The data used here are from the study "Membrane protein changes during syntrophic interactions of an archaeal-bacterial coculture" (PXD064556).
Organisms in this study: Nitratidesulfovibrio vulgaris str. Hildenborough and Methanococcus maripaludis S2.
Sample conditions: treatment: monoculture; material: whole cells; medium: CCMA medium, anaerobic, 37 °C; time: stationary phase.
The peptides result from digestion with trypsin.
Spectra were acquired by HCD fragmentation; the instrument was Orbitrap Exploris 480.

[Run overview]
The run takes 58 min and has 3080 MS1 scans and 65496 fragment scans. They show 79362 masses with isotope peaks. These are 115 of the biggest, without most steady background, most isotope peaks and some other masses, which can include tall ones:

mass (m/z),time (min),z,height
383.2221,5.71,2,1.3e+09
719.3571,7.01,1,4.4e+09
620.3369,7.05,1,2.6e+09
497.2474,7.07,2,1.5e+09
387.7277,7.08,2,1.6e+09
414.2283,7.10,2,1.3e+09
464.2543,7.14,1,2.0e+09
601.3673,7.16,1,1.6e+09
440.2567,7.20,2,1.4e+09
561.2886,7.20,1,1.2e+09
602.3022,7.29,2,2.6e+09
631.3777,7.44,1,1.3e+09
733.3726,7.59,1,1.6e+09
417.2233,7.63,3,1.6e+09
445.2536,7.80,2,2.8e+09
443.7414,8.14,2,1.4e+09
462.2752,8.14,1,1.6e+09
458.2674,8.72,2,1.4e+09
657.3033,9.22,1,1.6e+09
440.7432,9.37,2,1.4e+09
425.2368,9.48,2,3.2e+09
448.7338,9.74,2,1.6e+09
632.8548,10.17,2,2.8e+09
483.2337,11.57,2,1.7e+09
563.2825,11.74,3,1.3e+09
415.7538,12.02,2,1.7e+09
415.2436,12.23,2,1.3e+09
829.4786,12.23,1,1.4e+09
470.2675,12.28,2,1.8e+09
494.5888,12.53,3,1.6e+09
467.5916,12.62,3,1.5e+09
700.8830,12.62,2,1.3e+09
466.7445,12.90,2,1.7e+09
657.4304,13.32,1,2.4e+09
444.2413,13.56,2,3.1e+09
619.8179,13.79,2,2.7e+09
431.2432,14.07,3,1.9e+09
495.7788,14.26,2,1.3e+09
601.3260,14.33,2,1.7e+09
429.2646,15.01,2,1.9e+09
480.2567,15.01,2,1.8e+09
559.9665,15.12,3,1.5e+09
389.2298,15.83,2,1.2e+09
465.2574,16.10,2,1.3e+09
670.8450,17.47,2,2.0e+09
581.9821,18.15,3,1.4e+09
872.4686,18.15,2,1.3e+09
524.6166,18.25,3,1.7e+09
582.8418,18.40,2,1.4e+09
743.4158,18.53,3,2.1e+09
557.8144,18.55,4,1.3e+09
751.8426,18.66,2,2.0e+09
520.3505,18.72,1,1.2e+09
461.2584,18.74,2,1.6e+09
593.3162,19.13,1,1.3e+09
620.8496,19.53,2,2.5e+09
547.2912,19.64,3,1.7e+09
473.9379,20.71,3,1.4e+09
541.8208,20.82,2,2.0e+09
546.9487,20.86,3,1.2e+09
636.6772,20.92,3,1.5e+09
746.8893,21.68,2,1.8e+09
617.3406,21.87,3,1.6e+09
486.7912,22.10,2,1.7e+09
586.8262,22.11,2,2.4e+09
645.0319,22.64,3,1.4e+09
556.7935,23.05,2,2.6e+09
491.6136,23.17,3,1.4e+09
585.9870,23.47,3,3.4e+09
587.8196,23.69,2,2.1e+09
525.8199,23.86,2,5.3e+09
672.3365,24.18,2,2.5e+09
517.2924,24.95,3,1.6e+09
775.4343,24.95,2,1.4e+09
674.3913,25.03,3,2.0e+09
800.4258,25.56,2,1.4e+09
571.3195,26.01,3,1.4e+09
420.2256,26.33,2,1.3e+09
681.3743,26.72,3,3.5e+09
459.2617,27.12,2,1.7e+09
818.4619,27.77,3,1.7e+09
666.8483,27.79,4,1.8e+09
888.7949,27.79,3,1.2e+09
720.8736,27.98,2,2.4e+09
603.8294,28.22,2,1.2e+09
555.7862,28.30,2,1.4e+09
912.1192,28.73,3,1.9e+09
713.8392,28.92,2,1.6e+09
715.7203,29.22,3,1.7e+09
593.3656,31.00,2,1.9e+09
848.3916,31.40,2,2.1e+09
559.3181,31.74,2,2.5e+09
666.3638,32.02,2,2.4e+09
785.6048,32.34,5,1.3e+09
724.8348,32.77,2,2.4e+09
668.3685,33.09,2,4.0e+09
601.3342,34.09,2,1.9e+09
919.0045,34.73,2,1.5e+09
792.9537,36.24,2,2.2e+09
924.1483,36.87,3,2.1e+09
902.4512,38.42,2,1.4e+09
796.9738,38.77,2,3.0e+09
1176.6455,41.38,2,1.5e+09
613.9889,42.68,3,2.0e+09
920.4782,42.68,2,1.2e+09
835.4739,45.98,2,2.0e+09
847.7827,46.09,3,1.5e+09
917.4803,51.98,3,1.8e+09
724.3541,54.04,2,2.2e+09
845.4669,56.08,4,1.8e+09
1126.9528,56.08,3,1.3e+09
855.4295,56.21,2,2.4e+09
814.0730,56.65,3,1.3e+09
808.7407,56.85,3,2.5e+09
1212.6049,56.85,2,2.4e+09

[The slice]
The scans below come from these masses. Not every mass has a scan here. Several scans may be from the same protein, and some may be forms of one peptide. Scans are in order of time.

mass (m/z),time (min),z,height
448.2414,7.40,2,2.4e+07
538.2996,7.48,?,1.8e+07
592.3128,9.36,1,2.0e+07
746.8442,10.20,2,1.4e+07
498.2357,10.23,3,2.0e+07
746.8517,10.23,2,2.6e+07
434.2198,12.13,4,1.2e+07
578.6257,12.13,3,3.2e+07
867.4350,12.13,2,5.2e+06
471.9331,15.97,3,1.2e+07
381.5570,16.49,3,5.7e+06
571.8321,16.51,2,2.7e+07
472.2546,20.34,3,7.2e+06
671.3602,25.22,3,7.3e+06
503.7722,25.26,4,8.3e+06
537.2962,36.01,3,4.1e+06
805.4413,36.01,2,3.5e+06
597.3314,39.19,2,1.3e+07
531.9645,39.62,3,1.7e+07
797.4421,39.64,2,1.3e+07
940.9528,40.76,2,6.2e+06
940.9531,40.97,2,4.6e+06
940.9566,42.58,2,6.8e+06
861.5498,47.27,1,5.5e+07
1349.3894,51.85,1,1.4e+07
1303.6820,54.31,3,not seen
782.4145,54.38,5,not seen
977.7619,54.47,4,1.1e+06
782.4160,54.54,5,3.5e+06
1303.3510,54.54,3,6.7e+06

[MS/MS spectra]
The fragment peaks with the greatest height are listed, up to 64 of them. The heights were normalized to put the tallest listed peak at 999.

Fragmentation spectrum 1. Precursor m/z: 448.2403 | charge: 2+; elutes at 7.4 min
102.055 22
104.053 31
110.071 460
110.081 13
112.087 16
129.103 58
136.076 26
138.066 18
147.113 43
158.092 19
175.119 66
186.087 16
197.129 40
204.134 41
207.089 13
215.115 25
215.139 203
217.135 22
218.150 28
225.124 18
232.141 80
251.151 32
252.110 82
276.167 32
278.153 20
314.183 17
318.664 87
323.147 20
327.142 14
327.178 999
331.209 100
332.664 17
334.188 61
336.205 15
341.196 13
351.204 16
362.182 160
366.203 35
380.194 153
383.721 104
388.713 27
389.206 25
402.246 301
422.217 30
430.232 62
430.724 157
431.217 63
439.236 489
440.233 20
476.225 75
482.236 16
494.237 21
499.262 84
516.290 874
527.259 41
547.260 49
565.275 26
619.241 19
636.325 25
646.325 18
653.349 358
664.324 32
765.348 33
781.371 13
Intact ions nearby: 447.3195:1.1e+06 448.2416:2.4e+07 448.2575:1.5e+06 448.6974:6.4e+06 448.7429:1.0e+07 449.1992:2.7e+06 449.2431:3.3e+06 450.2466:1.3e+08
Sequences that fit:
#1 ELHNAVGR 0.99
Annotated peaks:
| m/z | ion |
|---|---|
| 175.119 | y1 |
| 232.141 | y2 |
| 331.209 | y3 |
| 402.246 | y4 |
| 516.290 | y5 |
| 653.349 | y6 |
| 327.178 | y6 2+ |
| 383.721 | y7 2+ |
| 380.194 | b3 |
| 494.237 | b4 |
| 565.275 | b5 |
| 158.092 | y1-NH3 |
| 215.115 | y2-NH3 |
| 314.183 | y3-NH3 |
| 499.262 | y5-NH3 |
| 636.325 | y6-NH3 |
| 318.664 | y6-NH3 2+ |
| 225.124 | b2-H2O |
| 362.182 | b3-H2O |
| 476.225 | b4-H2O |
| 547.260 | b5-H2O |
| 102.055 | a1 |
| 215.139 | a2 |
| 439.236 | precursor-H2O 2+ |
| 186.087 | int. NA |
| 251.151 | int. LH |
| 252.110 | int. HN |
| 323.147 | int. HNA |
| 422.217 | int. HNAV |
| 110.071 | imm. H |
| 112.087 | imm. R-NH3 |

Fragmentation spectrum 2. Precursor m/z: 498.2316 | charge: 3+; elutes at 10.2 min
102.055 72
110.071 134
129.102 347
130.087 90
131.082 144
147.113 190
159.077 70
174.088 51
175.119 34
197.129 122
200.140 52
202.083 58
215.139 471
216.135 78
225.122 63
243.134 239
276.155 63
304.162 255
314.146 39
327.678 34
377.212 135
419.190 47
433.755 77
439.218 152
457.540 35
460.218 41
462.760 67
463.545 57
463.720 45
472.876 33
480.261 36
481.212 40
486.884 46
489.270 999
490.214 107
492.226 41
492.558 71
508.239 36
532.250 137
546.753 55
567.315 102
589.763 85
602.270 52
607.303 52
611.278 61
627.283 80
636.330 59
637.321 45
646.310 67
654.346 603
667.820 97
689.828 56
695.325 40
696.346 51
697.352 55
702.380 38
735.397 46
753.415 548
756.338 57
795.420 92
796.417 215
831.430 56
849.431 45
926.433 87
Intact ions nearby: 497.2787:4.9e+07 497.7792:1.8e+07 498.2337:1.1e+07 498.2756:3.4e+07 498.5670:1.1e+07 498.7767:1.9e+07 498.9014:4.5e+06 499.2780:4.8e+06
Sequences that fit:
#1 NSLDHGIEHADER 0.99
Annotated peaks:
| m/z | ion |
|---|---|
| 175.119 | y1 |
| 304.162 | y2 |
| 419.190 | y3 |
| 627.283 | y5 |
| 314.146 | y5 2+ |
| 926.433 | y8 |
| 463.720 | y8 2+ |
| 532.250 | y9 2+ |
| 589.763 | y10 2+ |
| 646.310 | y11 2+ |
| 689.828 | y12 2+ |
| 460.218 | y12 3+ |
| 202.083 | b2 |
| 174.088 | a2 |
| 492.226 | precursor-H2O 3+ |
| 492.558 | precursor-NH3 3+ |
| 102.055 | imm. E |
| 110.071 | imm. H |
Further peaks fit a co-eluting peptide: ELVSKYEK (2+, m/z 498.27): y1 147.113, b2 243.134, y2 276.155, y3 439.218, y4 567.315, y5 654.346, y6 753.415, b7 849.431

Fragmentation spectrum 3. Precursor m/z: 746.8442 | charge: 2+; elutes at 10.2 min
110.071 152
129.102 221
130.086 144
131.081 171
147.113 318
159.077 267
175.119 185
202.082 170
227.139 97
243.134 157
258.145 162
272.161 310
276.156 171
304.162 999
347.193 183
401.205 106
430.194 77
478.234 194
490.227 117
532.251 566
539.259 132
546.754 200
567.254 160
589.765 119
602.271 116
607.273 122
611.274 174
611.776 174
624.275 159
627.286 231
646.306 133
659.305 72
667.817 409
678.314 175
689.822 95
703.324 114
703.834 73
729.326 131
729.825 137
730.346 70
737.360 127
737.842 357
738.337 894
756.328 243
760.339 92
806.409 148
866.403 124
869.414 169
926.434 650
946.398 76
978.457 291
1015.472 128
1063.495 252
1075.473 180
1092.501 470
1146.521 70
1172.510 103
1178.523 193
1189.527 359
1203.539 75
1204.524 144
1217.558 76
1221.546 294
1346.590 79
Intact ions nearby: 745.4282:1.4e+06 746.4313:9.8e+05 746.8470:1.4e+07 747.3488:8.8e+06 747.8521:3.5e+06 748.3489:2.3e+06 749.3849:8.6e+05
Same neutral mass as scan 2, at another charge and at about the same time. The peaks in common include scan 2's y1, y2, y5, y8, y9 2+, y10 2+, y11 2+ and y12 2+.
Sequences that fit:
#1 NSLDHGIEHADER 0.99
Annotated peaks:
| m/z | ion |
|---|---|
| 175.119 | y1 |
| 304.162 | y2 |
| 490.227 | y4 |
| 627.286 | y5 |
| 756.328 | y6 |
| 869.414 | y7 |
| 926.434 | y8 |
| 1063.495 | y9 |
| 532.251 | y9 2+ |
| 1178.523 | y10 |
| 589.765 | y10 2+ |
| 646.306 | y11 2+ |
| 689.822 | y12 2+ |
| 202.082 | b2 |
| 430.194 | b4 |
| 567.254 | b5 |
| 624.275 | b6 |
| 737.360 | b7 |
| 866.403 | b8 |
| 1189.527 | b11 |
| 1172.510 | b11-NH3 |
| 539.259 | a5 |
| 737.842 | precursor-H2O 2+ |
| 738.337 | precursor-NH3 2+ |
| 243.134 | int. IE |
| 110.071 | imm. H |

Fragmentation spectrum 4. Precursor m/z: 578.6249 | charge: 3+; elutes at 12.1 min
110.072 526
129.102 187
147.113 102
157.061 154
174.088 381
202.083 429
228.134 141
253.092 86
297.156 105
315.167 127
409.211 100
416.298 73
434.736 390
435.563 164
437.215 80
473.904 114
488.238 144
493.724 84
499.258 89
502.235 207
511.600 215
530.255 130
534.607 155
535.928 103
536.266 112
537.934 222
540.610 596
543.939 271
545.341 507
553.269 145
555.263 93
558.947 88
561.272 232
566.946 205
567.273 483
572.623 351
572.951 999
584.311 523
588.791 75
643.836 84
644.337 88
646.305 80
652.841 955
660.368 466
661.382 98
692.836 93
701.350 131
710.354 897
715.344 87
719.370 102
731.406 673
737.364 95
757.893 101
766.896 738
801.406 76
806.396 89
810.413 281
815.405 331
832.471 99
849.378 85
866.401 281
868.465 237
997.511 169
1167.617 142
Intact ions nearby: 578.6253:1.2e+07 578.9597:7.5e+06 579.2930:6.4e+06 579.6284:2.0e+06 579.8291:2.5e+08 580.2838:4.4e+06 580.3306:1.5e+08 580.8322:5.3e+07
Against scan 3, the neutral mass is about 241.18 Da heavier. Recurring here: scan 3's b2, b7 and b8. Shifted by that mass: that scan's y1 to 416.298 (y3 here), y2 to 545.341 (y4 here), y4 to 731.406 (y6 here), y5 to 868.465 (y7 here), y6 to 997.511 (y8 here).
Sequences that fit:
#1 NSLDHGIEHADERIK 0.99
Annotated peaks:
| m/z | ion |
|---|---|
| 147.113 | y1 |
| 416.298 | y3 |
| 545.341 | y4 |
| 660.368 | y5 |
| 731.406 | y6 |
| 868.465 | y7 |
| 434.736 | y7 2+ |
| 997.511 | y8 |
| 499.258 | y8 2+ |
| 1167.617 | y10 |
| 584.311 | y10 2+ |
| 652.841 | y11 2+ |
| 710.354 | y12 2+ |
| 473.904 | y12 3+ |
| 766.896 | y13 2+ |
| 511.600 | y13 3+ |
| 810.413 | y14 2+ |
| 540.610 | y14 3+ |
| 202.083 | b2 |
| 315.167 | b3 |
| 737.364 | b7 |
| 866.401 | b8 |
| 502.235 | b9 2+ |
| 129.102 | y1-H2O |
| 643.836 | y11-H2O 2+ |
| 701.350 | y12-H2O 2+ |
| 757.893 | y13-H2O 2+ |
| 801.406 | y14-H2O 2+ |
| 297.156 | b3-H2O |
| 849.378 | b8-NH3 |
| 493.724 | b9-NH3 2+ |
| 174.088 | a2 |
| 572.623 | precursor-H2O 3+ |
| 572.951 | precursor-NH3 3+ |
| 253.092 | int. DH |
| 437.215 | int. HGIE |
| 110.072 | imm. H |
| 644.337 | y11-H2O 2+ isotope |

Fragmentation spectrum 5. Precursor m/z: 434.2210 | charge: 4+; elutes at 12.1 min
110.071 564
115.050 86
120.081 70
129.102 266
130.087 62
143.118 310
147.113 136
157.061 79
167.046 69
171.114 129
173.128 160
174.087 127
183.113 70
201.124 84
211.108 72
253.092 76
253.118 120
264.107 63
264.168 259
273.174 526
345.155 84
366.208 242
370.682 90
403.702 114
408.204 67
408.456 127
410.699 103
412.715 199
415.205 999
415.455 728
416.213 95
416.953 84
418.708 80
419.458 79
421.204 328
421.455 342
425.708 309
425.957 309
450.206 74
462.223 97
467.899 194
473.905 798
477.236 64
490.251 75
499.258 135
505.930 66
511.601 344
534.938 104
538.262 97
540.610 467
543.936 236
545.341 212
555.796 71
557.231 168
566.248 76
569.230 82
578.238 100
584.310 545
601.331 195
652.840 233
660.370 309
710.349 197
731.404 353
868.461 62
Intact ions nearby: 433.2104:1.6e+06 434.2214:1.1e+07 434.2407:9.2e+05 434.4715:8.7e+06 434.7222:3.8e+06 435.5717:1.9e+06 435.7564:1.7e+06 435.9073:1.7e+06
Same neutral mass as scan 4, at another charge and at about the same time. Shared peaks include that scan's y7, y8 2+, y10 2+, y11 2+, y12 2+, y12 3+, y13 3+ and y14 3+.
Sequences that fit:
#1 NSLDHGIEHADERIK 0.99
Annotated peaks:
| m/z | ion |
|---|---|
| 147.113 | y1 |
| 545.341 | y4 |
| 273.174 | y4 2+ |
| 660.370 | y5 |
| 731.404 | y6 |
| 366.208 | y6 2+ |
| 868.461 | y7 |
| 499.258 | y8 2+ |
| 555.796 | y9 2+ |
| 584.310 | y10 2+ |
| 652.840 | y11 2+ |
| 710.349 | y12 2+ |
| 473.905 | y12 3+ |
| 511.601 | y13 3+ |
| 540.610 | y14 3+ |
| 129.102 | y1-H2O |
| 130.087 | y1-NH3 |
| 264.168 | y4-H2O 2+ |
| 490.251 | y8-H2O 2+ |
| 174.087 | a2 |
| 143.118 | int. GI-CO |
| 171.114 | int. GI |
| 173.128 | int. SL-CO |
| 183.113 | int. SL-H2O |
| 201.124 | int. SL |
| 253.092 | int. DH |
| 110.071 | imm. H |

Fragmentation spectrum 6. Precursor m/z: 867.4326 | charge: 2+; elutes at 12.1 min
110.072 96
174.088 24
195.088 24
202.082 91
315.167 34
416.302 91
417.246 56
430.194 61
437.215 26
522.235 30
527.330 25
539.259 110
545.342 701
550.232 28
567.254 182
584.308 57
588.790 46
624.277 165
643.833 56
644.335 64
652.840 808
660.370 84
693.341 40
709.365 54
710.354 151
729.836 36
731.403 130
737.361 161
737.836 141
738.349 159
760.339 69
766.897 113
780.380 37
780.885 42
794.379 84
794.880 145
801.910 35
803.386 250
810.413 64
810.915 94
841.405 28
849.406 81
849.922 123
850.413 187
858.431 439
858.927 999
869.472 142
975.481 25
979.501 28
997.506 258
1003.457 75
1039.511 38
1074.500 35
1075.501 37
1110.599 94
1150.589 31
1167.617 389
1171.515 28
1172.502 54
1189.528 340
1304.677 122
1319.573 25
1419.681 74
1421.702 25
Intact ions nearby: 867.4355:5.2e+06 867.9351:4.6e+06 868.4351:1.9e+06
The same neutral mass as scan 4, in a different charge state and at about the same time. The peaks in common include that scan's y6, y8, y10, y10 2+, y11 2+, y12 2+, y13 2+ and y14 2+.
Sequences that fit:
#1 NSLDHGIEHADERIK 0.99
Annotated peaks:
| m/z | ion |
|---|---|
| 416.302 | y3 |
| 545.342 | y4 |
| 660.370 | y5 |
| 731.403 | y6 |
| 997.506 | y8 |
| 1110.599 | y9 |
| 1167.617 | y10 |
| 584.308 | y10 2+ |
| 1304.677 | y11 |
| 652.840 | y11 2+ |
| 1419.681 | y12 |
| 710.354 | y12 2+ |
| 766.897 | y13 2+ |
| 810.413 | y14 2+ |
| 202.082 | b2 |
| 315.167 | b3 |
| 430.194 | b4 |
| 567.254 | b5 |
| 624.277 | b6 |
| 737.361 | b7 |
| 1003.457 | b9 |
| 1074.500 | b10 |
| 1189.528 | b11 |
| 737.836 | b13 2+ |
| 794.379 | b14 2+ |
| 527.330 | y4-H2O |
| 979.501 | y8-H2O |
| 1150.589 | y10-NH3 |
| 643.833 | y11-H2O 2+ |
| 644.335 | y11-NH3 2+ |
| 801.910 | y14-NH3 2+ |
| 550.232 | b5-NH3 |
| 1171.515 | b11-H2O |
| 1172.502 | b11-NH3 |
| 174.088 | a2 |
| 539.259 | a5 |
| 709.365 | a7 |
| 858.431 | precursor-H2O 2+ |
| 858.927 | precursor-NH3 2+ |
| 195.088 | int. HG |
| 437.215 | int. HGIE |
| 110.072 | imm. H |
| 794.880 | b14 2+ isotope |
| 810.915 | y14 2+ isotope |
| 1075.501 | b10 isotope |

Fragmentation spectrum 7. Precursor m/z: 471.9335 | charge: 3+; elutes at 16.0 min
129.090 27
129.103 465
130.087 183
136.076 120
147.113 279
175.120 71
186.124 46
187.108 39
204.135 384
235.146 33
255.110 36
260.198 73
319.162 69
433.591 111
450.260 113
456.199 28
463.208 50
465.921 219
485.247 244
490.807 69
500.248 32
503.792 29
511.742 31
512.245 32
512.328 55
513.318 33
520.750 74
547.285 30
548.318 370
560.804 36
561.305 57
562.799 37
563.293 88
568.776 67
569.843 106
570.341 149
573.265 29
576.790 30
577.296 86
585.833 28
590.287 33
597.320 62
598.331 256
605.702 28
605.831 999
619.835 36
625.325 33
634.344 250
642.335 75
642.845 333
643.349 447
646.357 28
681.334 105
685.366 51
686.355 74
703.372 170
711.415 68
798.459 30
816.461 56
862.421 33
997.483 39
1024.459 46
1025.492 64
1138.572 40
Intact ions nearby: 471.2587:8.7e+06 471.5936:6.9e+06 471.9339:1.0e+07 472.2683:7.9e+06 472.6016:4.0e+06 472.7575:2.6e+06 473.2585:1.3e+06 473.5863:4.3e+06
Sequences that fit:
#1 DRVNIIIRDDGK 0.99
Annotated peaks:
| m/z | ion |
|---|---|
| 147.113 | y1 |
| 204.135 | y2 |
| 319.162 | y3 |
| 590.287 | y5 |
| 703.372 | y6 |
| 816.461 | y7 |
| 433.591 | y11 3+ |
| 485.247 | b4 |
| 598.331 | b5 |
| 711.415 | b6 |
| 490.807 | b8 2+ |
| 548.318 | b9 2+ |
| 605.831 | b10 2+ |
| 634.344 | b11 2+ |
| 129.103 | y1-H2O |
| 130.087 | y1-NH3 |
| 186.124 | y2-H2O |
| 187.108 | y2-NH3 |
| 573.265 | y5-NH3 |
| 685.366 | y6-H2O |
| 255.110 | b2-NH3 |
| 597.320 | b10-NH3 2+ |
| 500.248 | int. IRDD |

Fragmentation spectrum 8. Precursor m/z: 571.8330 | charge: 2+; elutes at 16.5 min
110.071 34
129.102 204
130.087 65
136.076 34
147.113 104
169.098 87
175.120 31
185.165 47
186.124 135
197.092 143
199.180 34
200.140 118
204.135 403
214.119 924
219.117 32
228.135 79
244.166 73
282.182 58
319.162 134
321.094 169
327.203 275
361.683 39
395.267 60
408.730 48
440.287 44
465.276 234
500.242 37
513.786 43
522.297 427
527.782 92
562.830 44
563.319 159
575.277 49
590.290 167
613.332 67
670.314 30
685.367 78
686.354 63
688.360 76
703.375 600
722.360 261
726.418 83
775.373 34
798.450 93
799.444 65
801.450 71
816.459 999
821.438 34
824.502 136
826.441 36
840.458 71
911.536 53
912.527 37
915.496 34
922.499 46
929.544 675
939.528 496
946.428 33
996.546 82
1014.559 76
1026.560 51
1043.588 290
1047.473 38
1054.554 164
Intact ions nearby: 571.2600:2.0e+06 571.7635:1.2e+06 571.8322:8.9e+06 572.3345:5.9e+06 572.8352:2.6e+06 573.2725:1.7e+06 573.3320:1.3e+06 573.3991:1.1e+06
Relative to scan 7, this peptide measures about 271.13 Da lighter. The peaks in common include that scan's y1, y2, y3, y5, y6 and y7. Moved by the same mass: scan 7's b4 to 214.119 (b2 here), b5 to 327.203 (b3 here), b6 to 440.287 (b4 here).
Sequences that fit:
#1 VNIIIRDDGK 0.99
Annotated peaks:
| m/z | ion |
|---|---|
| 147.113 | y1 |
| 204.135 | y2 |
| 319.162 | y3 |
| 590.290 | y5 |
| 703.375 | y6 |
| 816.459 | y7 |
| 408.730 | y7 2+ |
| 929.544 | y8 |
| 465.276 | y8 2+ |
| 1043.588 | y9 |
| 522.297 | y9 2+ |
| 214.119 | b2 |
| 327.203 | b3 |
| 440.287 | b4 |
| 824.502 | b7 |
| 939.528 | b8 |
| 996.546 | b9 |
| 129.102 | y1-H2O |
| 130.087 | y1-NH3 |
| 685.367 | y6-H2O |
| 686.354 | y6-NH3 |
| 798.450 | y7-H2O |
| 911.536 | y8-H2O |
| 1026.560 | y9-NH3 |
| 513.786 | y9-NH3 2+ |
| 197.092 | b2-NH3 |
| 922.499 | b8-NH3 |
| 186.124 | a2 |
| 562.830 | precursor-H2O 2+ |
| 563.319 | precursor-NH3 2+ |
| 200.140 | int. NI-CO |
| 228.135 | int. NI |

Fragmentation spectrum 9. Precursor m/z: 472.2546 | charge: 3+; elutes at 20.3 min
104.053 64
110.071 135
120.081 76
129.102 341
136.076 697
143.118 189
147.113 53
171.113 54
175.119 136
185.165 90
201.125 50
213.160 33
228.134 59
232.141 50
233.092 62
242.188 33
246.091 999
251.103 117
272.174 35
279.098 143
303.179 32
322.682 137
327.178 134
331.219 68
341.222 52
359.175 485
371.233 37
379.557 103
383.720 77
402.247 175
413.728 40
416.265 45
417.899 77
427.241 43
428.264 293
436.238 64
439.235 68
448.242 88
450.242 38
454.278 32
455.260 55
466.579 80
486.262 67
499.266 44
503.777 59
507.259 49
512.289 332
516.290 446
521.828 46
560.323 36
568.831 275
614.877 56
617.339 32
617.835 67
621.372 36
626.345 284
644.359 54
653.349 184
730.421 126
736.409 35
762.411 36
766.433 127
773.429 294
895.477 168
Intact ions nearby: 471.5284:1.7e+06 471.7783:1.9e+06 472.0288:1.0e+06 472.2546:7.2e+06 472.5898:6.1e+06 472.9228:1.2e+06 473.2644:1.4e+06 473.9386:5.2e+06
Compared with scan 1, the neutral mass is about 519.28 Da heavier. The peaks in common include scan 1's y1, y2, y4, y5, y6, y6 2+ and y7 2+.
Sequences that fit:
#1 YDLKELHNAVGR 0.99
Annotated peaks:
| m/z | ion |
|---|---|
| 175.119 | y1 |
| 232.141 | y2 |
| 402.247 | y4 |
| 516.290 | y5 |
| 653.349 | y6 |
| 327.178 | y6 2+ |
| 766.433 | y7 |
| 383.720 | y7 2+ |
| 895.477 | y8 |
| 448.242 | y8 2+ |
| 512.289 | y9 2+ |
| 568.831 | y10 2+ |
| 379.557 | y10 3+ |
| 626.345 | y11 2+ |
| 417.899 | y11 3+ |
| 279.098 | b2 |
| 762.411 | b6 |
| 507.259 | b8 2+ |
| 499.266 | y5-NH3 |
| 439.235 | y8-H2O 2+ |
| 503.777 | y9-NH3 2+ |
| 560.323 | y10-NH3 2+ |
| 617.339 | y11-H2O 2+ |
| 617.835 | y11-NH3 2+ |
| 251.103 | a2 |
| 466.579 | precursor-NH3 3+ |
| 143.118 | int. AV-CO |
| 171.113 | int. AV |
| 228.134 | int. AVG |
| 242.188 | int. LK |
| 371.233 | int. LKE |
| 110.071 | imm. H |
| 136.076 | imm. Y |

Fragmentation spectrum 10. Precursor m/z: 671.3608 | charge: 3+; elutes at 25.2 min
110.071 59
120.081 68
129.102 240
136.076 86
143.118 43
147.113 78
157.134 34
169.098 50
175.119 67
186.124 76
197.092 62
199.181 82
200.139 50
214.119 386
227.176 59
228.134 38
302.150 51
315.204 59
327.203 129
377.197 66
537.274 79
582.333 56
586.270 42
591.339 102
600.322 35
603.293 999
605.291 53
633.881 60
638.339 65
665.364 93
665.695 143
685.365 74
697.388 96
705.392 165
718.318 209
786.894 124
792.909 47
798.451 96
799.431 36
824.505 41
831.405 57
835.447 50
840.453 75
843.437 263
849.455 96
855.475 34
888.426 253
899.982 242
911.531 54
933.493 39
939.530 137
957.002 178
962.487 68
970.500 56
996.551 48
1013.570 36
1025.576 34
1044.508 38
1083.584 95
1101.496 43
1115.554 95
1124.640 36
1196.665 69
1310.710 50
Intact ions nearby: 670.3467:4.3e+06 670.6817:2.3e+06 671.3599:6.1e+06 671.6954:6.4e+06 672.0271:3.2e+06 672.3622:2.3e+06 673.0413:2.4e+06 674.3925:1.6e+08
Compared with scan 8, the neutral mass is about 869.41 Da heavier. Recurring here: scan 8's b2, b3, b7, b8 and b9. Moved by the same mass, divided by the ion's charge: that scan's y7 2+ to 843.437 (y15 2+ here), y8 2+ to 899.982 (y16 2+ here), y9 2+ to 957.002 (y17 2+ here).
Sequences that fit:
#1 VNIIIRDDGKGIDPEAMR 0.99
Annotated peaks:
| m/z | ion |
|---|---|
| 175.119 | y1 |
| 377.197 | y3 |
| 603.293 | y5 |
| 302.150 | y5 2+ |
| 718.318 | y6 |
| 831.405 | y7 |
| 888.426 | y8 |
| 537.274 | y10 2+ |
| 786.894 | y14 2+ |
| 843.437 | y15 2+ |
| 899.982 | y16 2+ |
| 600.322 | y16 3+ |
| 957.002 | y17 2+ |
| 638.339 | y17 3+ |
| 214.119 | b2 |
| 327.203 | b3 |
| 824.505 | b7 |
| 939.530 | b8 |
| 996.551 | b9 |
| 1124.640 | b10 |
| 591.339 | b11 2+ |
| 705.392 | b13 2+ |
| 586.270 | y5-NH3 |
| 197.092 | b2-NH3 |
| 582.333 | b11-H2O 2+ |
| 186.124 | a2 |
| 911.531 | a8 |
| 199.181 | int. II-CO |
| 200.139 | int. NI-CO |
| 227.176 | int. II |
| 228.134 | int. NI |

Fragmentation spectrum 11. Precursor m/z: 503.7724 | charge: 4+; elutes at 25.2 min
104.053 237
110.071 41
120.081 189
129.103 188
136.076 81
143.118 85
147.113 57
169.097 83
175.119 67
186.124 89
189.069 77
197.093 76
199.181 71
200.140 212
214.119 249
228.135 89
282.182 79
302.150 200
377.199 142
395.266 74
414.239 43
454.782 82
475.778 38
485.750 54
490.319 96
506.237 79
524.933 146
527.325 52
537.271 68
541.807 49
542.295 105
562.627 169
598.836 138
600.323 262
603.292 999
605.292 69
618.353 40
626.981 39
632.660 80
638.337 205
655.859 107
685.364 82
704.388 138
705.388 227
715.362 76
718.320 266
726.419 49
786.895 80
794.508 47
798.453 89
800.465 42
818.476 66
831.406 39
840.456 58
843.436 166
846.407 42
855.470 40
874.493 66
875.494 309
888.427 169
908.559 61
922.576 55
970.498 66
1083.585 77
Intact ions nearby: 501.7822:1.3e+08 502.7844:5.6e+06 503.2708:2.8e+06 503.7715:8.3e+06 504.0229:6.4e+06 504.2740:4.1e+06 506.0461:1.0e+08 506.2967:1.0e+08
Same neutral mass as scan 10, at another charge and at about the same time. Shared peaks include that scan's y6, y7, y8, y10 2+, y14 2+, y15 2+, y16 3+ and y17 3+.
Sequences that fit:
#1 VNIIIRDDGKGIDPEAMR 0.99
Annotated peaks:
| m/z | ion |
|---|---|
| 175.119 | y1 |
| 377.199 | y3 |
| 506.237 | y4 |
| 603.292 | y5 |
| 302.150 | y5 2+ |
| 718.320 | y6 |
| 831.406 | y7 |
| 888.427 | y8 |
| 537.271 | y10 2+ |
| 786.895 | y14 2+ |
| 524.933 | y14 3+ |
| 843.436 | y15 2+ |
| 562.627 | y15 3+ |
| 600.323 | y16 3+ |
| 638.337 | y17 3+ |
| 214.119 | b2 |
| 705.388 | b13 2+ |
| 197.093 | b2-NH3 |
| 186.124 | a2 |
| 200.140 | int. NI-CO |
| 228.135 | int. NI |
| 414.239 | int. KGID |
| 104.053 | imm. M |

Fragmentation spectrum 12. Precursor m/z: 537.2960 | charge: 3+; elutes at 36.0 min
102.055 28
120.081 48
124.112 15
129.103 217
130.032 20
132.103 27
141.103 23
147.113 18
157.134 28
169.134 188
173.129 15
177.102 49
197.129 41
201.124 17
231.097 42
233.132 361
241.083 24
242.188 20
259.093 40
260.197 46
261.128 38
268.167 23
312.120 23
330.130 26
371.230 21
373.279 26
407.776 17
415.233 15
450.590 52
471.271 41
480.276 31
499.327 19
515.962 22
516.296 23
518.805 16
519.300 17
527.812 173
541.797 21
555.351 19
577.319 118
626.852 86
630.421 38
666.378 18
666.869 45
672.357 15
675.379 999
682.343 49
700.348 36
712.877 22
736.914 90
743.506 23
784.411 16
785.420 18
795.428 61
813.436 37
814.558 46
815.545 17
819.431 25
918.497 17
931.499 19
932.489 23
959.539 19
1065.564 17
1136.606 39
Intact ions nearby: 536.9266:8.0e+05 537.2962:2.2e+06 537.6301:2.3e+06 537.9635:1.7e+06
Sequences that fit:
#1 M(ox)IPVAFVFNRFPR 0.90
Annotated peaks:
| m/z | ion |
|---|---|
| 541.797 | y8 2+ |
| 577.319 | y9 2+ |
| 626.852 | y10 2+ |
| 675.379 | y11 2+ |
| 450.590 | y11 3+ |
| 261.128 | b2 |
| 672.357 | y5-NH3 |
| 819.431 | y6-NH3 |
| 918.497 | y7-NH3 |
| 1065.564 | y8-NH3 |
| 1136.606 | y9-NH3 |
| 666.869 | y11-NH3 2+ |
| 197.129 | b2-CH4SO |
| 233.132 | a2 |
| 515.962 | precursor-CH4SO 3+ |
| 268.167 | int. PVA |
| 415.233 | int. PVAF |
| 120.081 | imm. F |
| 516.296 | precursor-CH4SO 3+ isotope |

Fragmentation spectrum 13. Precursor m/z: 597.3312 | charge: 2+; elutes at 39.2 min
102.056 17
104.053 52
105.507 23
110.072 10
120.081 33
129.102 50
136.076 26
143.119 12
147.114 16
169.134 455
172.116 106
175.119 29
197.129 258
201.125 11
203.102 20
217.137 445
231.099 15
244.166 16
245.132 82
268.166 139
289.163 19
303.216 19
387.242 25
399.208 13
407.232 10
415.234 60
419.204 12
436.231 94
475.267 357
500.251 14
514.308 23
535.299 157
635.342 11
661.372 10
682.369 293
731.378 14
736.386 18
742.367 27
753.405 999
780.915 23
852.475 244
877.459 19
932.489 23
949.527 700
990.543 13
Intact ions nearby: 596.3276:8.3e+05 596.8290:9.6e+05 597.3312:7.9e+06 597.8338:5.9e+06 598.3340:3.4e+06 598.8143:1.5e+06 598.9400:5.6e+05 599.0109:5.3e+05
Sequences that fit:
#1 MIPVAFVFNR 0.99
Annotated peaks:
| m/z | ion |
|---|---|
| 175.119 | y1 |
| 289.163 | y2 |
| 436.231 | y3 |
| 535.299 | y4 |
| 682.369 | y5 |
| 753.405 | y6 |
| 852.475 | y7 |
| 949.527 | y8 |
| 475.267 | y8 2+ |
| 245.132 | b2 |
| 419.204 | y3-NH3 |
| 736.386 | y6-NH3 |
| 217.137 | a2 |
| 169.134 | int. PV-CO |
| 197.129 | int. PV |
| 268.166 | int. PVA |
| 415.234 | int. PVAF |
| 661.372 | int. PVAFVF |
| 104.053 | imm. M |
| 120.081 | imm. F |

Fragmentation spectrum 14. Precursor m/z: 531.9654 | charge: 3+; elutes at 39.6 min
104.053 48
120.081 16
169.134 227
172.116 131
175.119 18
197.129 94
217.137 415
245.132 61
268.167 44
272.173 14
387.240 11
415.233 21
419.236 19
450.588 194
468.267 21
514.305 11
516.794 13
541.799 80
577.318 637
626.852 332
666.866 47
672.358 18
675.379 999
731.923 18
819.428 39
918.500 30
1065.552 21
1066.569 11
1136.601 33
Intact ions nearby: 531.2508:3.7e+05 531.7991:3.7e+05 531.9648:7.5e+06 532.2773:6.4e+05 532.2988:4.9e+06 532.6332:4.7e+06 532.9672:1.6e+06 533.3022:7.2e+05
Relative to scan 12, the neutral mass is about 15.99 Da lighter. Shared peaks include that scan's y8 2+, y9 2+, y10 2+, y11 2+ and y11 3+. Shifted by that mass: that scan's b2 to 245.132.
Sequences that fit:
#1 MIPVAFVFNRFPR 0.99
Annotated peaks:
| m/z | ion |
|---|---|
| 175.119 | y1 |
| 272.173 | y2 |
| 419.236 | y3 |
| 468.267 | y7 2+ |
| 541.799 | y8 2+ |
| 577.318 | y9 2+ |
| 626.852 | y10 2+ |
| 675.379 | y11 2+ |
| 450.588 | y11 3+ |
| 731.923 | y12 2+ |
| 245.132 | b2 |
| 672.358 | y5-NH3 |
| 819.428 | y6-NH3 |
| 918.500 | y7-NH3 |
| 1136.601 | y9-NH3 |
| 666.866 | y11-NH3 2+ |
| 217.137 | a2 |
| 169.134 | int. PV-CO |
| 197.129 | int. PV |
| 268.167 | int. PVA |
| 415.233 | int. PVAF |
| 514.305 | int. PVAFV |
| 104.053 | imm. M |
| 120.081 | imm. F |

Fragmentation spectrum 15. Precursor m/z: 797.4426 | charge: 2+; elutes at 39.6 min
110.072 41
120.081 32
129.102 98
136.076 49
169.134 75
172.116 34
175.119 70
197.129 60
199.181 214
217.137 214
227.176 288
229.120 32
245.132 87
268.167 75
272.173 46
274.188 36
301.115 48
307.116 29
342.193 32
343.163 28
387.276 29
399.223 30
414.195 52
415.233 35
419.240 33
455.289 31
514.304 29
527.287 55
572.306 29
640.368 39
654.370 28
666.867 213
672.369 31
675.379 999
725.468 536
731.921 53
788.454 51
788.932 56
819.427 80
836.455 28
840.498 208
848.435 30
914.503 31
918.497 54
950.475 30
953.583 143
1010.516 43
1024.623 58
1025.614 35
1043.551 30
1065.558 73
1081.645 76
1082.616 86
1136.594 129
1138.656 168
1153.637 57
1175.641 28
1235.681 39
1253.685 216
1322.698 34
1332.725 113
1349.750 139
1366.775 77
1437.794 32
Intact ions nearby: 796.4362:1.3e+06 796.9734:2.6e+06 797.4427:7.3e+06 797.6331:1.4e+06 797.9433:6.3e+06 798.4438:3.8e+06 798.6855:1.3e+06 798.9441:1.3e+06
Same neutral mass as scan 14, in a different charge state and at about the same time. The peaks in common include that scan's b2, y1, y2, y3, y11 2+ and y12 2+.
Sequences that fit:
#1 MIPVAFVFNRFPR 0.99
Annotated peaks:
| m/z | ion |
|---|---|
| 175.119 | y1 |
| 272.173 | y2 |
| 419.240 | y3 |
| 836.455 | y6 |
| 1153.637 | y9 |
| 1349.750 | y11 |
| 675.379 | y11 2+ |
| 731.921 | y12 2+ |
| 245.132 | b2 |
| 1175.641 | b10 |
| 1322.698 | b11 |
| 819.427 | y6-NH3 |
| 918.497 | y7-NH3 |
| 1065.558 | y8-NH3 |
| 1136.594 | y9-NH3 |
| 1235.681 | y10-NH3 |
| 1332.725 | y11-NH3 |
| 666.867 | y11-NH3 2+ |
| 217.137 | a2 |
| 788.932 | precursor-NH3 2+ |
| 169.134 | int. PV-CO |
| 197.129 | int. PV |
| 268.167 | int. PVA |
| 415.233 | int. PVAF |
| 514.304 | int. PVAFV |
| 120.081 | imm. F |
Further peaks fit a co-eluting peptide: LLLDGGAIDPQLIVR (2+, m/z 796.97): b2 227.176, y2 274.188, b4 455.289, b7 640.368, y6 725.468, y7 840.498, y8 953.583, y9 1024.623, y10 1081.645, y11 1138.656, y12 1253.685, y13 1366.775

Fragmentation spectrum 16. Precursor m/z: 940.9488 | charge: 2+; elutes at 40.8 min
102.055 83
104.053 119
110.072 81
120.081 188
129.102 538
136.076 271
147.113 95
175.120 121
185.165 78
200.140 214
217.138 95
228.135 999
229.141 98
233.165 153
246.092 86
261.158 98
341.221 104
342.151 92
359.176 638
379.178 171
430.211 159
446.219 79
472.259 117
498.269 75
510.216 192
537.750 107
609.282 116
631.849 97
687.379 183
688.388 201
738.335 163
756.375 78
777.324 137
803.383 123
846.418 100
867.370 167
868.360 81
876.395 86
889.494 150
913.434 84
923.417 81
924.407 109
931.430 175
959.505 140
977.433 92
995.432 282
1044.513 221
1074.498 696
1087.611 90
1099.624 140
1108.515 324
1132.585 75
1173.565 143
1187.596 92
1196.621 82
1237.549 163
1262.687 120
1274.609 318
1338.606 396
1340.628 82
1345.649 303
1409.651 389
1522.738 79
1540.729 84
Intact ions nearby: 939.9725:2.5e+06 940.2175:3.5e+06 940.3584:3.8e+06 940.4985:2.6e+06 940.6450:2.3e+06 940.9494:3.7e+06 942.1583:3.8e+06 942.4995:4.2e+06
Sequences that fit:
#1 LNMLATELQEEVMGM(ox)R 0.95
Annotated peaks:
| m/z | ion |
|---|---|
| 175.120 | y1 |
| 379.178 | y3 |
| 510.216 | y4 |
| 609.282 | y5 |
| 738.335 | y6 |
| 867.370 | y7 |
| 995.432 | y8 |
| 1108.515 | y9 |
| 1237.549 | y10 |
| 1338.606 | y11 |
| 1409.651 | y12 |
| 1522.738 | y13 |
| 228.135 | b2 |
| 359.176 | b3 |
| 472.259 | b4 |
| 446.219 | y4-CH4SO |
| 931.430 | y8-CH4SO |
| 977.433 | y8-H2O |
| 1044.513 | y9-CH4SO |
| 1173.565 | y10-CH4SO |
| 1274.609 | y11-CH4SO |
| 1345.649 | y12-CH4SO |
| 342.151 | b3-NH3 |
| 200.140 | a2 |
| 246.092 | int. NM |
| 430.211 | int. NMLA |
| 102.055 | imm. E |
| 104.053 | imm. M |

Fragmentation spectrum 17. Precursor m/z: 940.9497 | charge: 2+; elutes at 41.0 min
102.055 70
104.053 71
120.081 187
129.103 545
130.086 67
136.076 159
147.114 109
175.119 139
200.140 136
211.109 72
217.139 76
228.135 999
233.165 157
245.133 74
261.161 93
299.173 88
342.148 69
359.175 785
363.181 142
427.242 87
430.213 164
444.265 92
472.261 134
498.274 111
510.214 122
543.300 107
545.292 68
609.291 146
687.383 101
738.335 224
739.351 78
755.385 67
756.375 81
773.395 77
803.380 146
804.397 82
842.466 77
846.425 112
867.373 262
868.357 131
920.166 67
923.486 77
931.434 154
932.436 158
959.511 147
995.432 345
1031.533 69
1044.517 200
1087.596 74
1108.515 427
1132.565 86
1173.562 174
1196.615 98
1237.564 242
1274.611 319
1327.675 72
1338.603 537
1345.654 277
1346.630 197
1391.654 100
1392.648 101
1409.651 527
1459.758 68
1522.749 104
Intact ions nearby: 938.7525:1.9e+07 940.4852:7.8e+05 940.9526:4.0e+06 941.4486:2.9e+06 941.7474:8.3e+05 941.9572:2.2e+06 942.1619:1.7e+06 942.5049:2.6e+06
The same precursor as scan 16 and at about the same time. A modification may sit on another residue here, which would move the fragments between the two sites. Shared peaks include that scan's y6, y7, y8, y9, y10, y11, y12 and y13.
Sequences that fit:
#1 LNMLATELQEEVM(ox)GMR 0.95
Annotated peaks:
| m/z | ion |
|---|---|
| 175.119 | y1 |
| 363.181 | y3 |
| 510.214 | y4 |
| 609.291 | y5 |
| 738.335 | y6 |
| 867.373 | y7 |
| 995.432 | y8 |
| 1108.515 | y9 |
| 1237.564 | y10 |
| 1338.603 | y11 |
| 1409.651 | y12 |
| 1522.749 | y13 |
| 228.135 | b2 |
| 359.175 | b3 |
| 472.261 | b4 |
| 543.300 | b5 |
| 773.395 | b7 |
| 545.292 | y5-CH4SO |
| 803.380 | y7-CH4SO |
| 931.434 | y8-CH4SO |
| 1044.517 | y9-CH4SO |
| 1173.562 | y10-CH4SO |
| 1274.611 | y11-CH4SO |
| 1345.654 | y12-CH4SO |
| 1391.654 | y12-H2O |
| 211.109 | b2-NH3 |
| 342.148 | b3-NH3 |
| 755.385 | b7-H2O |
| 200.140 | a2 |
| 444.265 | a4 |
| 932.436 | precursor-NH3 2+ |
| 217.139 | int. ML-CO |
| 245.133 | int. ML |
| 430.213 | int. NMLA |
| 102.055 | imm. E |
| 104.053 | imm. M |
| 1392.648 | y12-H2O isotope |

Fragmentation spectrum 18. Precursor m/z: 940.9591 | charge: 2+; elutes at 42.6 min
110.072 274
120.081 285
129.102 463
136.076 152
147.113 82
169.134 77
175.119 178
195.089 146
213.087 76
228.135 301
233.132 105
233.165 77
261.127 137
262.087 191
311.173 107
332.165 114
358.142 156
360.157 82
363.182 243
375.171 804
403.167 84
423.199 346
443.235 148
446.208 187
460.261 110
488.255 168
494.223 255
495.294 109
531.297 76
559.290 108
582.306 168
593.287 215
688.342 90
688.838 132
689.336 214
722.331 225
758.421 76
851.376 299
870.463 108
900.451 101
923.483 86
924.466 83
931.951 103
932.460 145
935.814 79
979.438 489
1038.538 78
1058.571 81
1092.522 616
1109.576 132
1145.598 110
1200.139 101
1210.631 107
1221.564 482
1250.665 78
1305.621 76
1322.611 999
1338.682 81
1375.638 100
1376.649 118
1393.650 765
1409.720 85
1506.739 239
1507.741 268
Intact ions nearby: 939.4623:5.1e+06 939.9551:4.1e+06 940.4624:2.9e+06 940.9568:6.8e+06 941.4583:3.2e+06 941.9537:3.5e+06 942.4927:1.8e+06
Same precursor as scan 17, but 2 min later. A modification may sit on another residue here, which would move the fragments between the two sites. Shared peaks include that scan's b2, y1 and y3.
Sequences that fit:
#1 LNM(ox)LATELQEEVMGMR 0.90
Annotated peaks:
| m/z | ion |
|---|---|
| 175.119 | y1 |
| 363.182 | y3 |
| 494.223 | y4 |
| 593.287 | y5 |
| 722.331 | y6 |
| 851.376 | y7 |
| 979.438 | y8 |
| 1092.522 | y9 |
| 1221.564 | y10 |
| 1322.611 | y11 |
| 1393.650 | y12 |
| 1506.739 | y13 |
| 228.135 | b2 |
| 375.171 | b3 |
| 488.255 | b4 |
| 559.290 | b5 |
| 1375.638 | y12-H2O |
| 311.173 | b3-CH4SO |
| 358.142 | b3-NH3 |
| 495.294 | b5-CH4SO |
| 460.261 | a4 |
| 531.297 | a5 |
| 931.951 | precursor-H2O 2+ |
| 233.132 | int. M(ox)L-CO |
| 261.127 | int. M(ox)L |
| 262.087 | int. NM(ox) |
| 332.165 | int. M(ox)LA |
| 360.157 | int. EVM |
| 446.208 | int. NM(ox)LA |
| 932.460 | precursor-H2O 2+ isotope |
| 1376.649 | y12-H2O isotope |
| 1507.741 | y13 isotope |

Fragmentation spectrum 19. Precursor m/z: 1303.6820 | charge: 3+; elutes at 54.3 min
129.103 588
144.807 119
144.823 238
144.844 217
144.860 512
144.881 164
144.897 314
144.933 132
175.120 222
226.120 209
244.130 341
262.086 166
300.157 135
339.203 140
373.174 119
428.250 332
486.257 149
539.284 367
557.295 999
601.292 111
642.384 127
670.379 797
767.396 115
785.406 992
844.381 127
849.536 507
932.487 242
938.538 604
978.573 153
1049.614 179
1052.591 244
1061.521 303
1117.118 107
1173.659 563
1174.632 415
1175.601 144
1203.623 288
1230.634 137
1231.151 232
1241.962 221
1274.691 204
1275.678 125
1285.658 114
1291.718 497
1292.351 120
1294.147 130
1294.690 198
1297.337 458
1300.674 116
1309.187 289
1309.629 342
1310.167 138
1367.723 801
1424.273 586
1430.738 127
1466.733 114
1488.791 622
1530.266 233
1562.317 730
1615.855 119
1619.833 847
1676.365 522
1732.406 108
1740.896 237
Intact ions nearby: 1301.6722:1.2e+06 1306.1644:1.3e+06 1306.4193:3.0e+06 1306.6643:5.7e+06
Sequences that fit:
#1 ALDKEIDFEIEGSDIELDRTVLDELAEPLTHLIR via the M+1 peak 0.99
Annotated peaks:
| m/z | ion |
|---|---|
| 175.120 | y1 |
| 849.536 | y7 |
| 978.573 | y8 |
| 1049.614 | y9 |
| 938.538 | y16 2+ |
| 1052.591 | y18 2+ |
| 1117.118 | y19 2+ |
| 1173.659 | y20 2+ |
| 1274.691 | y22 2+ |
| 1367.723 | y24 2+ |
| 1424.273 | y25 2+ |
| 1488.791 | y26 2+ |
| 1562.317 | y27 2+ |
| 1619.833 | y28 2+ |
| 1676.365 | y29 2+ |
| 1740.896 | y30 2+ |
| 300.157 | b3 |
| 428.250 | b4 |
| 557.295 | b5 |
| 670.379 | b6 |
| 785.406 | b7 |
| 932.487 | b8 |
| 1061.521 | b9 |
| 1530.266 | b27 2+ |
| 1294.690 | y23-NH3 2+ |
| 539.284 | b5-H2O |
| 767.396 | b7-H2O |
| 642.384 | a6 |
| 1297.337 | precursor-H2O 3+ |
| 244.130 | int. DK |
| 373.174 | int. DKE |
| 486.257 | int. LDKE |

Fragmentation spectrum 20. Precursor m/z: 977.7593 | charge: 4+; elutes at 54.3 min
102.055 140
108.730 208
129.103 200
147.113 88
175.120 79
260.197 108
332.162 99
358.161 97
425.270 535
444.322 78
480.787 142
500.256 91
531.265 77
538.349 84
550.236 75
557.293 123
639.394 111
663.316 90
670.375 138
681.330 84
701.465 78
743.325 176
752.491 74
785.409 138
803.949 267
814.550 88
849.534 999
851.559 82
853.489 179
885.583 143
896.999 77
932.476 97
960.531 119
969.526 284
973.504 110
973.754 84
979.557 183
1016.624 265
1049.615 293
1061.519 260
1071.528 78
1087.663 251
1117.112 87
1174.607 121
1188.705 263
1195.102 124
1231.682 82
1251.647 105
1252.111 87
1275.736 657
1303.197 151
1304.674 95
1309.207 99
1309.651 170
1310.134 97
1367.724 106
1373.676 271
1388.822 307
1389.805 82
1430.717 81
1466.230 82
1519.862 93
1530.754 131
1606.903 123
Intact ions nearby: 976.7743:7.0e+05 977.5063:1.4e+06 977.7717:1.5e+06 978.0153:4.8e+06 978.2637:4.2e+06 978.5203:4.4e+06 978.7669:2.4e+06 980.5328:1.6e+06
Sequences that fit:
#1 ALDKEIDFEIEGSDIELDRTVLDELAEPLTHLIR 0.99
Annotated peaks:
| m/z | ion |
|---|---|
| 175.120 | y1 |
| 538.349 | y4 |
| 639.394 | y5 |
| 752.491 | y6 |
| 849.534 | y7 |
| 425.270 | y7 2+ |
| 1049.615 | y9 |
| 1519.862 | y13 |
| 1117.112 | y19 2+ |
| 1303.197 | y23 2+ |
| 1367.724 | y24 2+ |
| 557.293 | b5 |
| 670.375 | b6 |
| 785.409 | b7 |
| 932.476 | b8 |
| 1061.519 | b9 |
| 531.265 | b9 2+ |
| 1174.607 | b10 |
| 1195.102 | b21 2+ |
| 1251.647 | b22 2+ |
| 1373.676 | b24 2+ |
| 480.787 | y8-H2O 2+ |
| 973.504 | precursor-NH3 4+ |
| 358.161 | int. EID |
| 102.055 | imm. E |
| 973.754 | precursor-NH3 4+ isotope |

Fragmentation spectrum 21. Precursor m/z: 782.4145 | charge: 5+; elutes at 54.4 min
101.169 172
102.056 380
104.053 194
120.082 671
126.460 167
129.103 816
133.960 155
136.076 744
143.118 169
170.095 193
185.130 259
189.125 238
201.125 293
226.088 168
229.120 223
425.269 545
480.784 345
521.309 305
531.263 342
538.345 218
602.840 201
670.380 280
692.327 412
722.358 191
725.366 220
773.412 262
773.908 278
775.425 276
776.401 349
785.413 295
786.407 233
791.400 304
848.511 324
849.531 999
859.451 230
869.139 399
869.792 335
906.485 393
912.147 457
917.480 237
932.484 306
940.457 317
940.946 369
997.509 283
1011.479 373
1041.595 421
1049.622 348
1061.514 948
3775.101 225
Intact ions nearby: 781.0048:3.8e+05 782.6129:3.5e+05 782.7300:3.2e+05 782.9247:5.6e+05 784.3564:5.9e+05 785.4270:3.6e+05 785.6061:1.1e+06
The same neutral mass as scan 20, at another charge and at about the same time. The peaks in common include scan 20's b7, b8, b9, b9 2+, y4, y7, y7 2+ and y9.
Sequences that fit:
#1 ALDKEIDFEIEGSDIELDRTVLDELAEPLTHLIR 0.90
Annotated peaks:
| m/z | ion |
|---|---|
| 538.345 | y4 |
| 849.531 | y7 |
| 425.269 | y7 2+ |
| 1049.622 | y9 |
| 869.139 | y23 3+ |
| 912.147 | y24 3+ |
| 185.130 | b2 |
| 670.380 | b6 |
| 785.413 | b7 |
| 932.484 | b8 |
| 1061.514 | b9 |
| 531.263 | b9 2+ |
| 480.784 | y8-H2O 2+ |
| 102.056 | imm. E |
| 120.082 | imm. F |

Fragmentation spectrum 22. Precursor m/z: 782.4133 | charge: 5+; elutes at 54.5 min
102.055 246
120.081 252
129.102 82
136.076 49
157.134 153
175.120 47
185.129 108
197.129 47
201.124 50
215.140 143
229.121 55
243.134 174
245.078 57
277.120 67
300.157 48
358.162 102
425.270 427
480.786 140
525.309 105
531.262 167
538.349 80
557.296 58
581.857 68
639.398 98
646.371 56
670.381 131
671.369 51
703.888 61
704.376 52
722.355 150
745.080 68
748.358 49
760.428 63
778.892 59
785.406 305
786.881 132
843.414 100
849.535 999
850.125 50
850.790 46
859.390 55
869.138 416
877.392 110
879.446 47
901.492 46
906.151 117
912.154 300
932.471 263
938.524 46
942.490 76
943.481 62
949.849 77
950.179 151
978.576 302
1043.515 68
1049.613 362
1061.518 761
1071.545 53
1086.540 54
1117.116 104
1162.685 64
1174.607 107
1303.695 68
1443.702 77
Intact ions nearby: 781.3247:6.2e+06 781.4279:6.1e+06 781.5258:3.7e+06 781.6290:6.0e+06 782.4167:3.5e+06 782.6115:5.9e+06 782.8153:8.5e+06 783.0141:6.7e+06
Same precursor as scan 21 and at about the same time. Recurring here: that scan's b9, b9 2+, y4, y7, y7 2+, y9, y23 3+ and y24 3+.
Sequences that fit:
#1 ALDKEIDFEIEGSDIELDRTVLDELAEPLTHLIR 0.99
Annotated peaks:
| m/z | ion |
|---|---|
| 175.120 | y1 |
| 538.349 | y4 |
| 639.398 | y5 |
| 849.535 | y7 |
| 425.270 | y7 2+ |
| 978.576 | y8 |
| 1049.613 | y9 |
| 525.309 | y9 2+ |
| 1162.685 | y10 |
| 581.857 | y10 2+ |
| 646.371 | y11 2+ |
| 703.888 | y12 2+ |
| 760.428 | y13 2+ |
| 938.524 | y16 2+ |
| 1117.116 | y19 2+ |
| 745.080 | y19 3+ |
| 850.125 | y22 3+ |
| 869.138 | y23 3+ |
| 912.154 | y24 3+ |
| 949.849 | y25 3+ |
| 185.129 | b2 |
| 300.157 | b3 |
| 557.296 | b5 |
| 670.381 | b6 |
| 785.406 | b7 |
| 932.471 | b8 |
| 1061.518 | b9 |
| 531.262 | b9 2+ |
| 1174.607 | b10 |
| 480.786 | y8-H2O 2+ |
| 1043.515 | b9-H2O |
| 1086.540 | b19-NH3 2+ |
| 157.134 | a2 |
| 197.129 | int. LT-H2O |
| 201.124 | int. TV |
| 215.140 | int. LT |
| 229.121 | int. LD |
| 243.134 | int. EI |
| 245.078 | int. DE |
| 277.120 | int. FE |
| 358.162 | int. EID |
| 102.055 | imm. E |
| 120.081 | imm. F |
| 950.179 | y25 3+ isotope |

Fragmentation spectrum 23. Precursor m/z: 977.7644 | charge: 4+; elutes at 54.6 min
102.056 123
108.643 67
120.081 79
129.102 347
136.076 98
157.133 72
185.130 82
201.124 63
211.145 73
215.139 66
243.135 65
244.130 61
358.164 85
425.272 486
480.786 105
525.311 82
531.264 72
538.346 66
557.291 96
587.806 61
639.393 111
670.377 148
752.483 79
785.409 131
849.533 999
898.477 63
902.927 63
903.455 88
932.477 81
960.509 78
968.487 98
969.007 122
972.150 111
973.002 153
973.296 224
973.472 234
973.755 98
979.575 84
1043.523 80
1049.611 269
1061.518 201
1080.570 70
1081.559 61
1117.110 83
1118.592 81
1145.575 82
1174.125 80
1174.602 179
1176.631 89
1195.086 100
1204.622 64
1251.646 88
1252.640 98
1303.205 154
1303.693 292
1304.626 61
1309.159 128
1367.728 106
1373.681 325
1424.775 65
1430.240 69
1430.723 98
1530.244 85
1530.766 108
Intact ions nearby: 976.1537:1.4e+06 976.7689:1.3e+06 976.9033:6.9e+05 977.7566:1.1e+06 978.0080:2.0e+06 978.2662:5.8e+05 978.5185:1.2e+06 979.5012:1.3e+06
The same neutral mass as scan 22, at another charge and at about the same time. The peaks in common include that scan's b10, y4, y5, y7, y7 2+, y9, y9 2+ and y19 2+.
Sequences that fit:
#1 ALDKEIDFEIEGSDIELDRTVLDELAEPLTHLIR 0.99
Annotated peaks:
| m/z | ion |
|---|---|
| 538.346 | y4 |
| 639.393 | y5 |
| 752.483 | y6 |
| 849.533 | y7 |
| 425.272 | y7 2+ |
| 1049.611 | y9 |
| 525.311 | y9 2+ |
| 1117.110 | y19 2+ |
| 1303.205 | y23 2+ |
| 1367.728 | y24 2+ |
| 185.130 | b2 |
| 557.291 | b5 |
| 670.377 | b6 |
| 785.409 | b7 |
| 932.477 | b8 |
| 1061.518 | b9 |
| 531.264 | b9 2+ |
| 1174.602 | b10 |
| 587.806 | b10 2+ |
| 902.927 | b16 2+ |
| 1145.575 | b20 2+ |
| 1195.086 | b21 2+ |
| 1251.646 | b22 2+ |
| 1309.159 | b23 2+ |
| 1373.681 | b24 2+ |
| 1530.244 | b27 2+ |
| 480.786 | y8-H2O 2+ |
| 1043.523 | b9-H2O |
| 157.133 | a2 |
| 201.124 | int. TV |
| 211.145 | int. PL |
| 215.139 | int. LT |
| 243.135 | int. EI |
| 244.130 | int. DK |
| 358.164 | int. EID |
| 102.056 | imm. E |
| 120.081 | imm. F |

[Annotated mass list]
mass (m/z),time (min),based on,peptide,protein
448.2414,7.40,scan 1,ELHNAVGR,cheA
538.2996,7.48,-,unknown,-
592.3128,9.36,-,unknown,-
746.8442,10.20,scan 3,NSLDHGIEHADER,cheA
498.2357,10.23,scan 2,NSLDHGIEHADER,cheA
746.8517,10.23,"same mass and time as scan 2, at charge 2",NSLDHGIEHADER,cheA
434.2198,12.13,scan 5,NSLDHGIEHADERIK,cheA
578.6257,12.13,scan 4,NSLDHGIEHADERIK,cheA
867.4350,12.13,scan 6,NSLDHGIEHADERIK,cheA
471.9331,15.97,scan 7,DRVNIIIRDDGK,cheA
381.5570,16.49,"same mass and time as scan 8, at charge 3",VNIIIRDDGK,cheA
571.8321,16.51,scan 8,VNIIIRDDGK,cheA
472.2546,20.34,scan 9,YDLKELHNAVGR,cheA
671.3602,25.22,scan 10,VNIIIRDDGKGIDPEAMR,cheA
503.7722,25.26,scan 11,VNIIIRDDGKGIDPEAMR,cheA
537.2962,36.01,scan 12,M(ox)IPVAFVFNRFPR,cheA
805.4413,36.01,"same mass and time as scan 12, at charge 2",M(ox)IPVAFVFNRFPR,cheA
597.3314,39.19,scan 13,MIPVAFVFNR,cheA
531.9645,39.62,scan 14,MIPVAFVFNRFPR,cheA
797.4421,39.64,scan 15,MIPVAFVFNRFPR,cheA
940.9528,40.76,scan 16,LNMLATELQEEVMGM(ox)R,cheA
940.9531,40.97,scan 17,LNMLATELQEEVM(ox)GMR,cheA
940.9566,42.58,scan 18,LNM(ox)LATELQEEVMGMR,cheA
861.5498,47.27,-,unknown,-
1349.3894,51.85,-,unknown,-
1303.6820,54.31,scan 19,ALDKEIDFEIEGSDIELDRTVLDELAEPLTHLIR via the M+1 peak,cheA
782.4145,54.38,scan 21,ALDKEIDFEIEGSDIELDRTVLDELAEPLTHLIR,cheA
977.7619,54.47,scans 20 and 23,ALDKEIDFEIEGSDIELDRTVLDELAEPLTHLIR,cheA
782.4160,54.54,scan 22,ALDKEIDFEIEGSDIELDRTVLDELAEPLTHLIR,cheA
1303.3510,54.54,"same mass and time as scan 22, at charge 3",ALDKEIDFEIEGSDIELDRTVLDELAEPLTHLIR,cheA

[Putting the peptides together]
- Scans 1, 2, 3, 4, 5, 6, 7, 8, 9, 10, 11, 12, 13, 14, 15, 16, 17, 18, 19, 20, 21, 22 and 23: 11 peptides of Chemotaxis protein CheA (cheA, Q6LYR1). These scans cover residues 577-617, 625-673 and 691-710 of its 920 residues.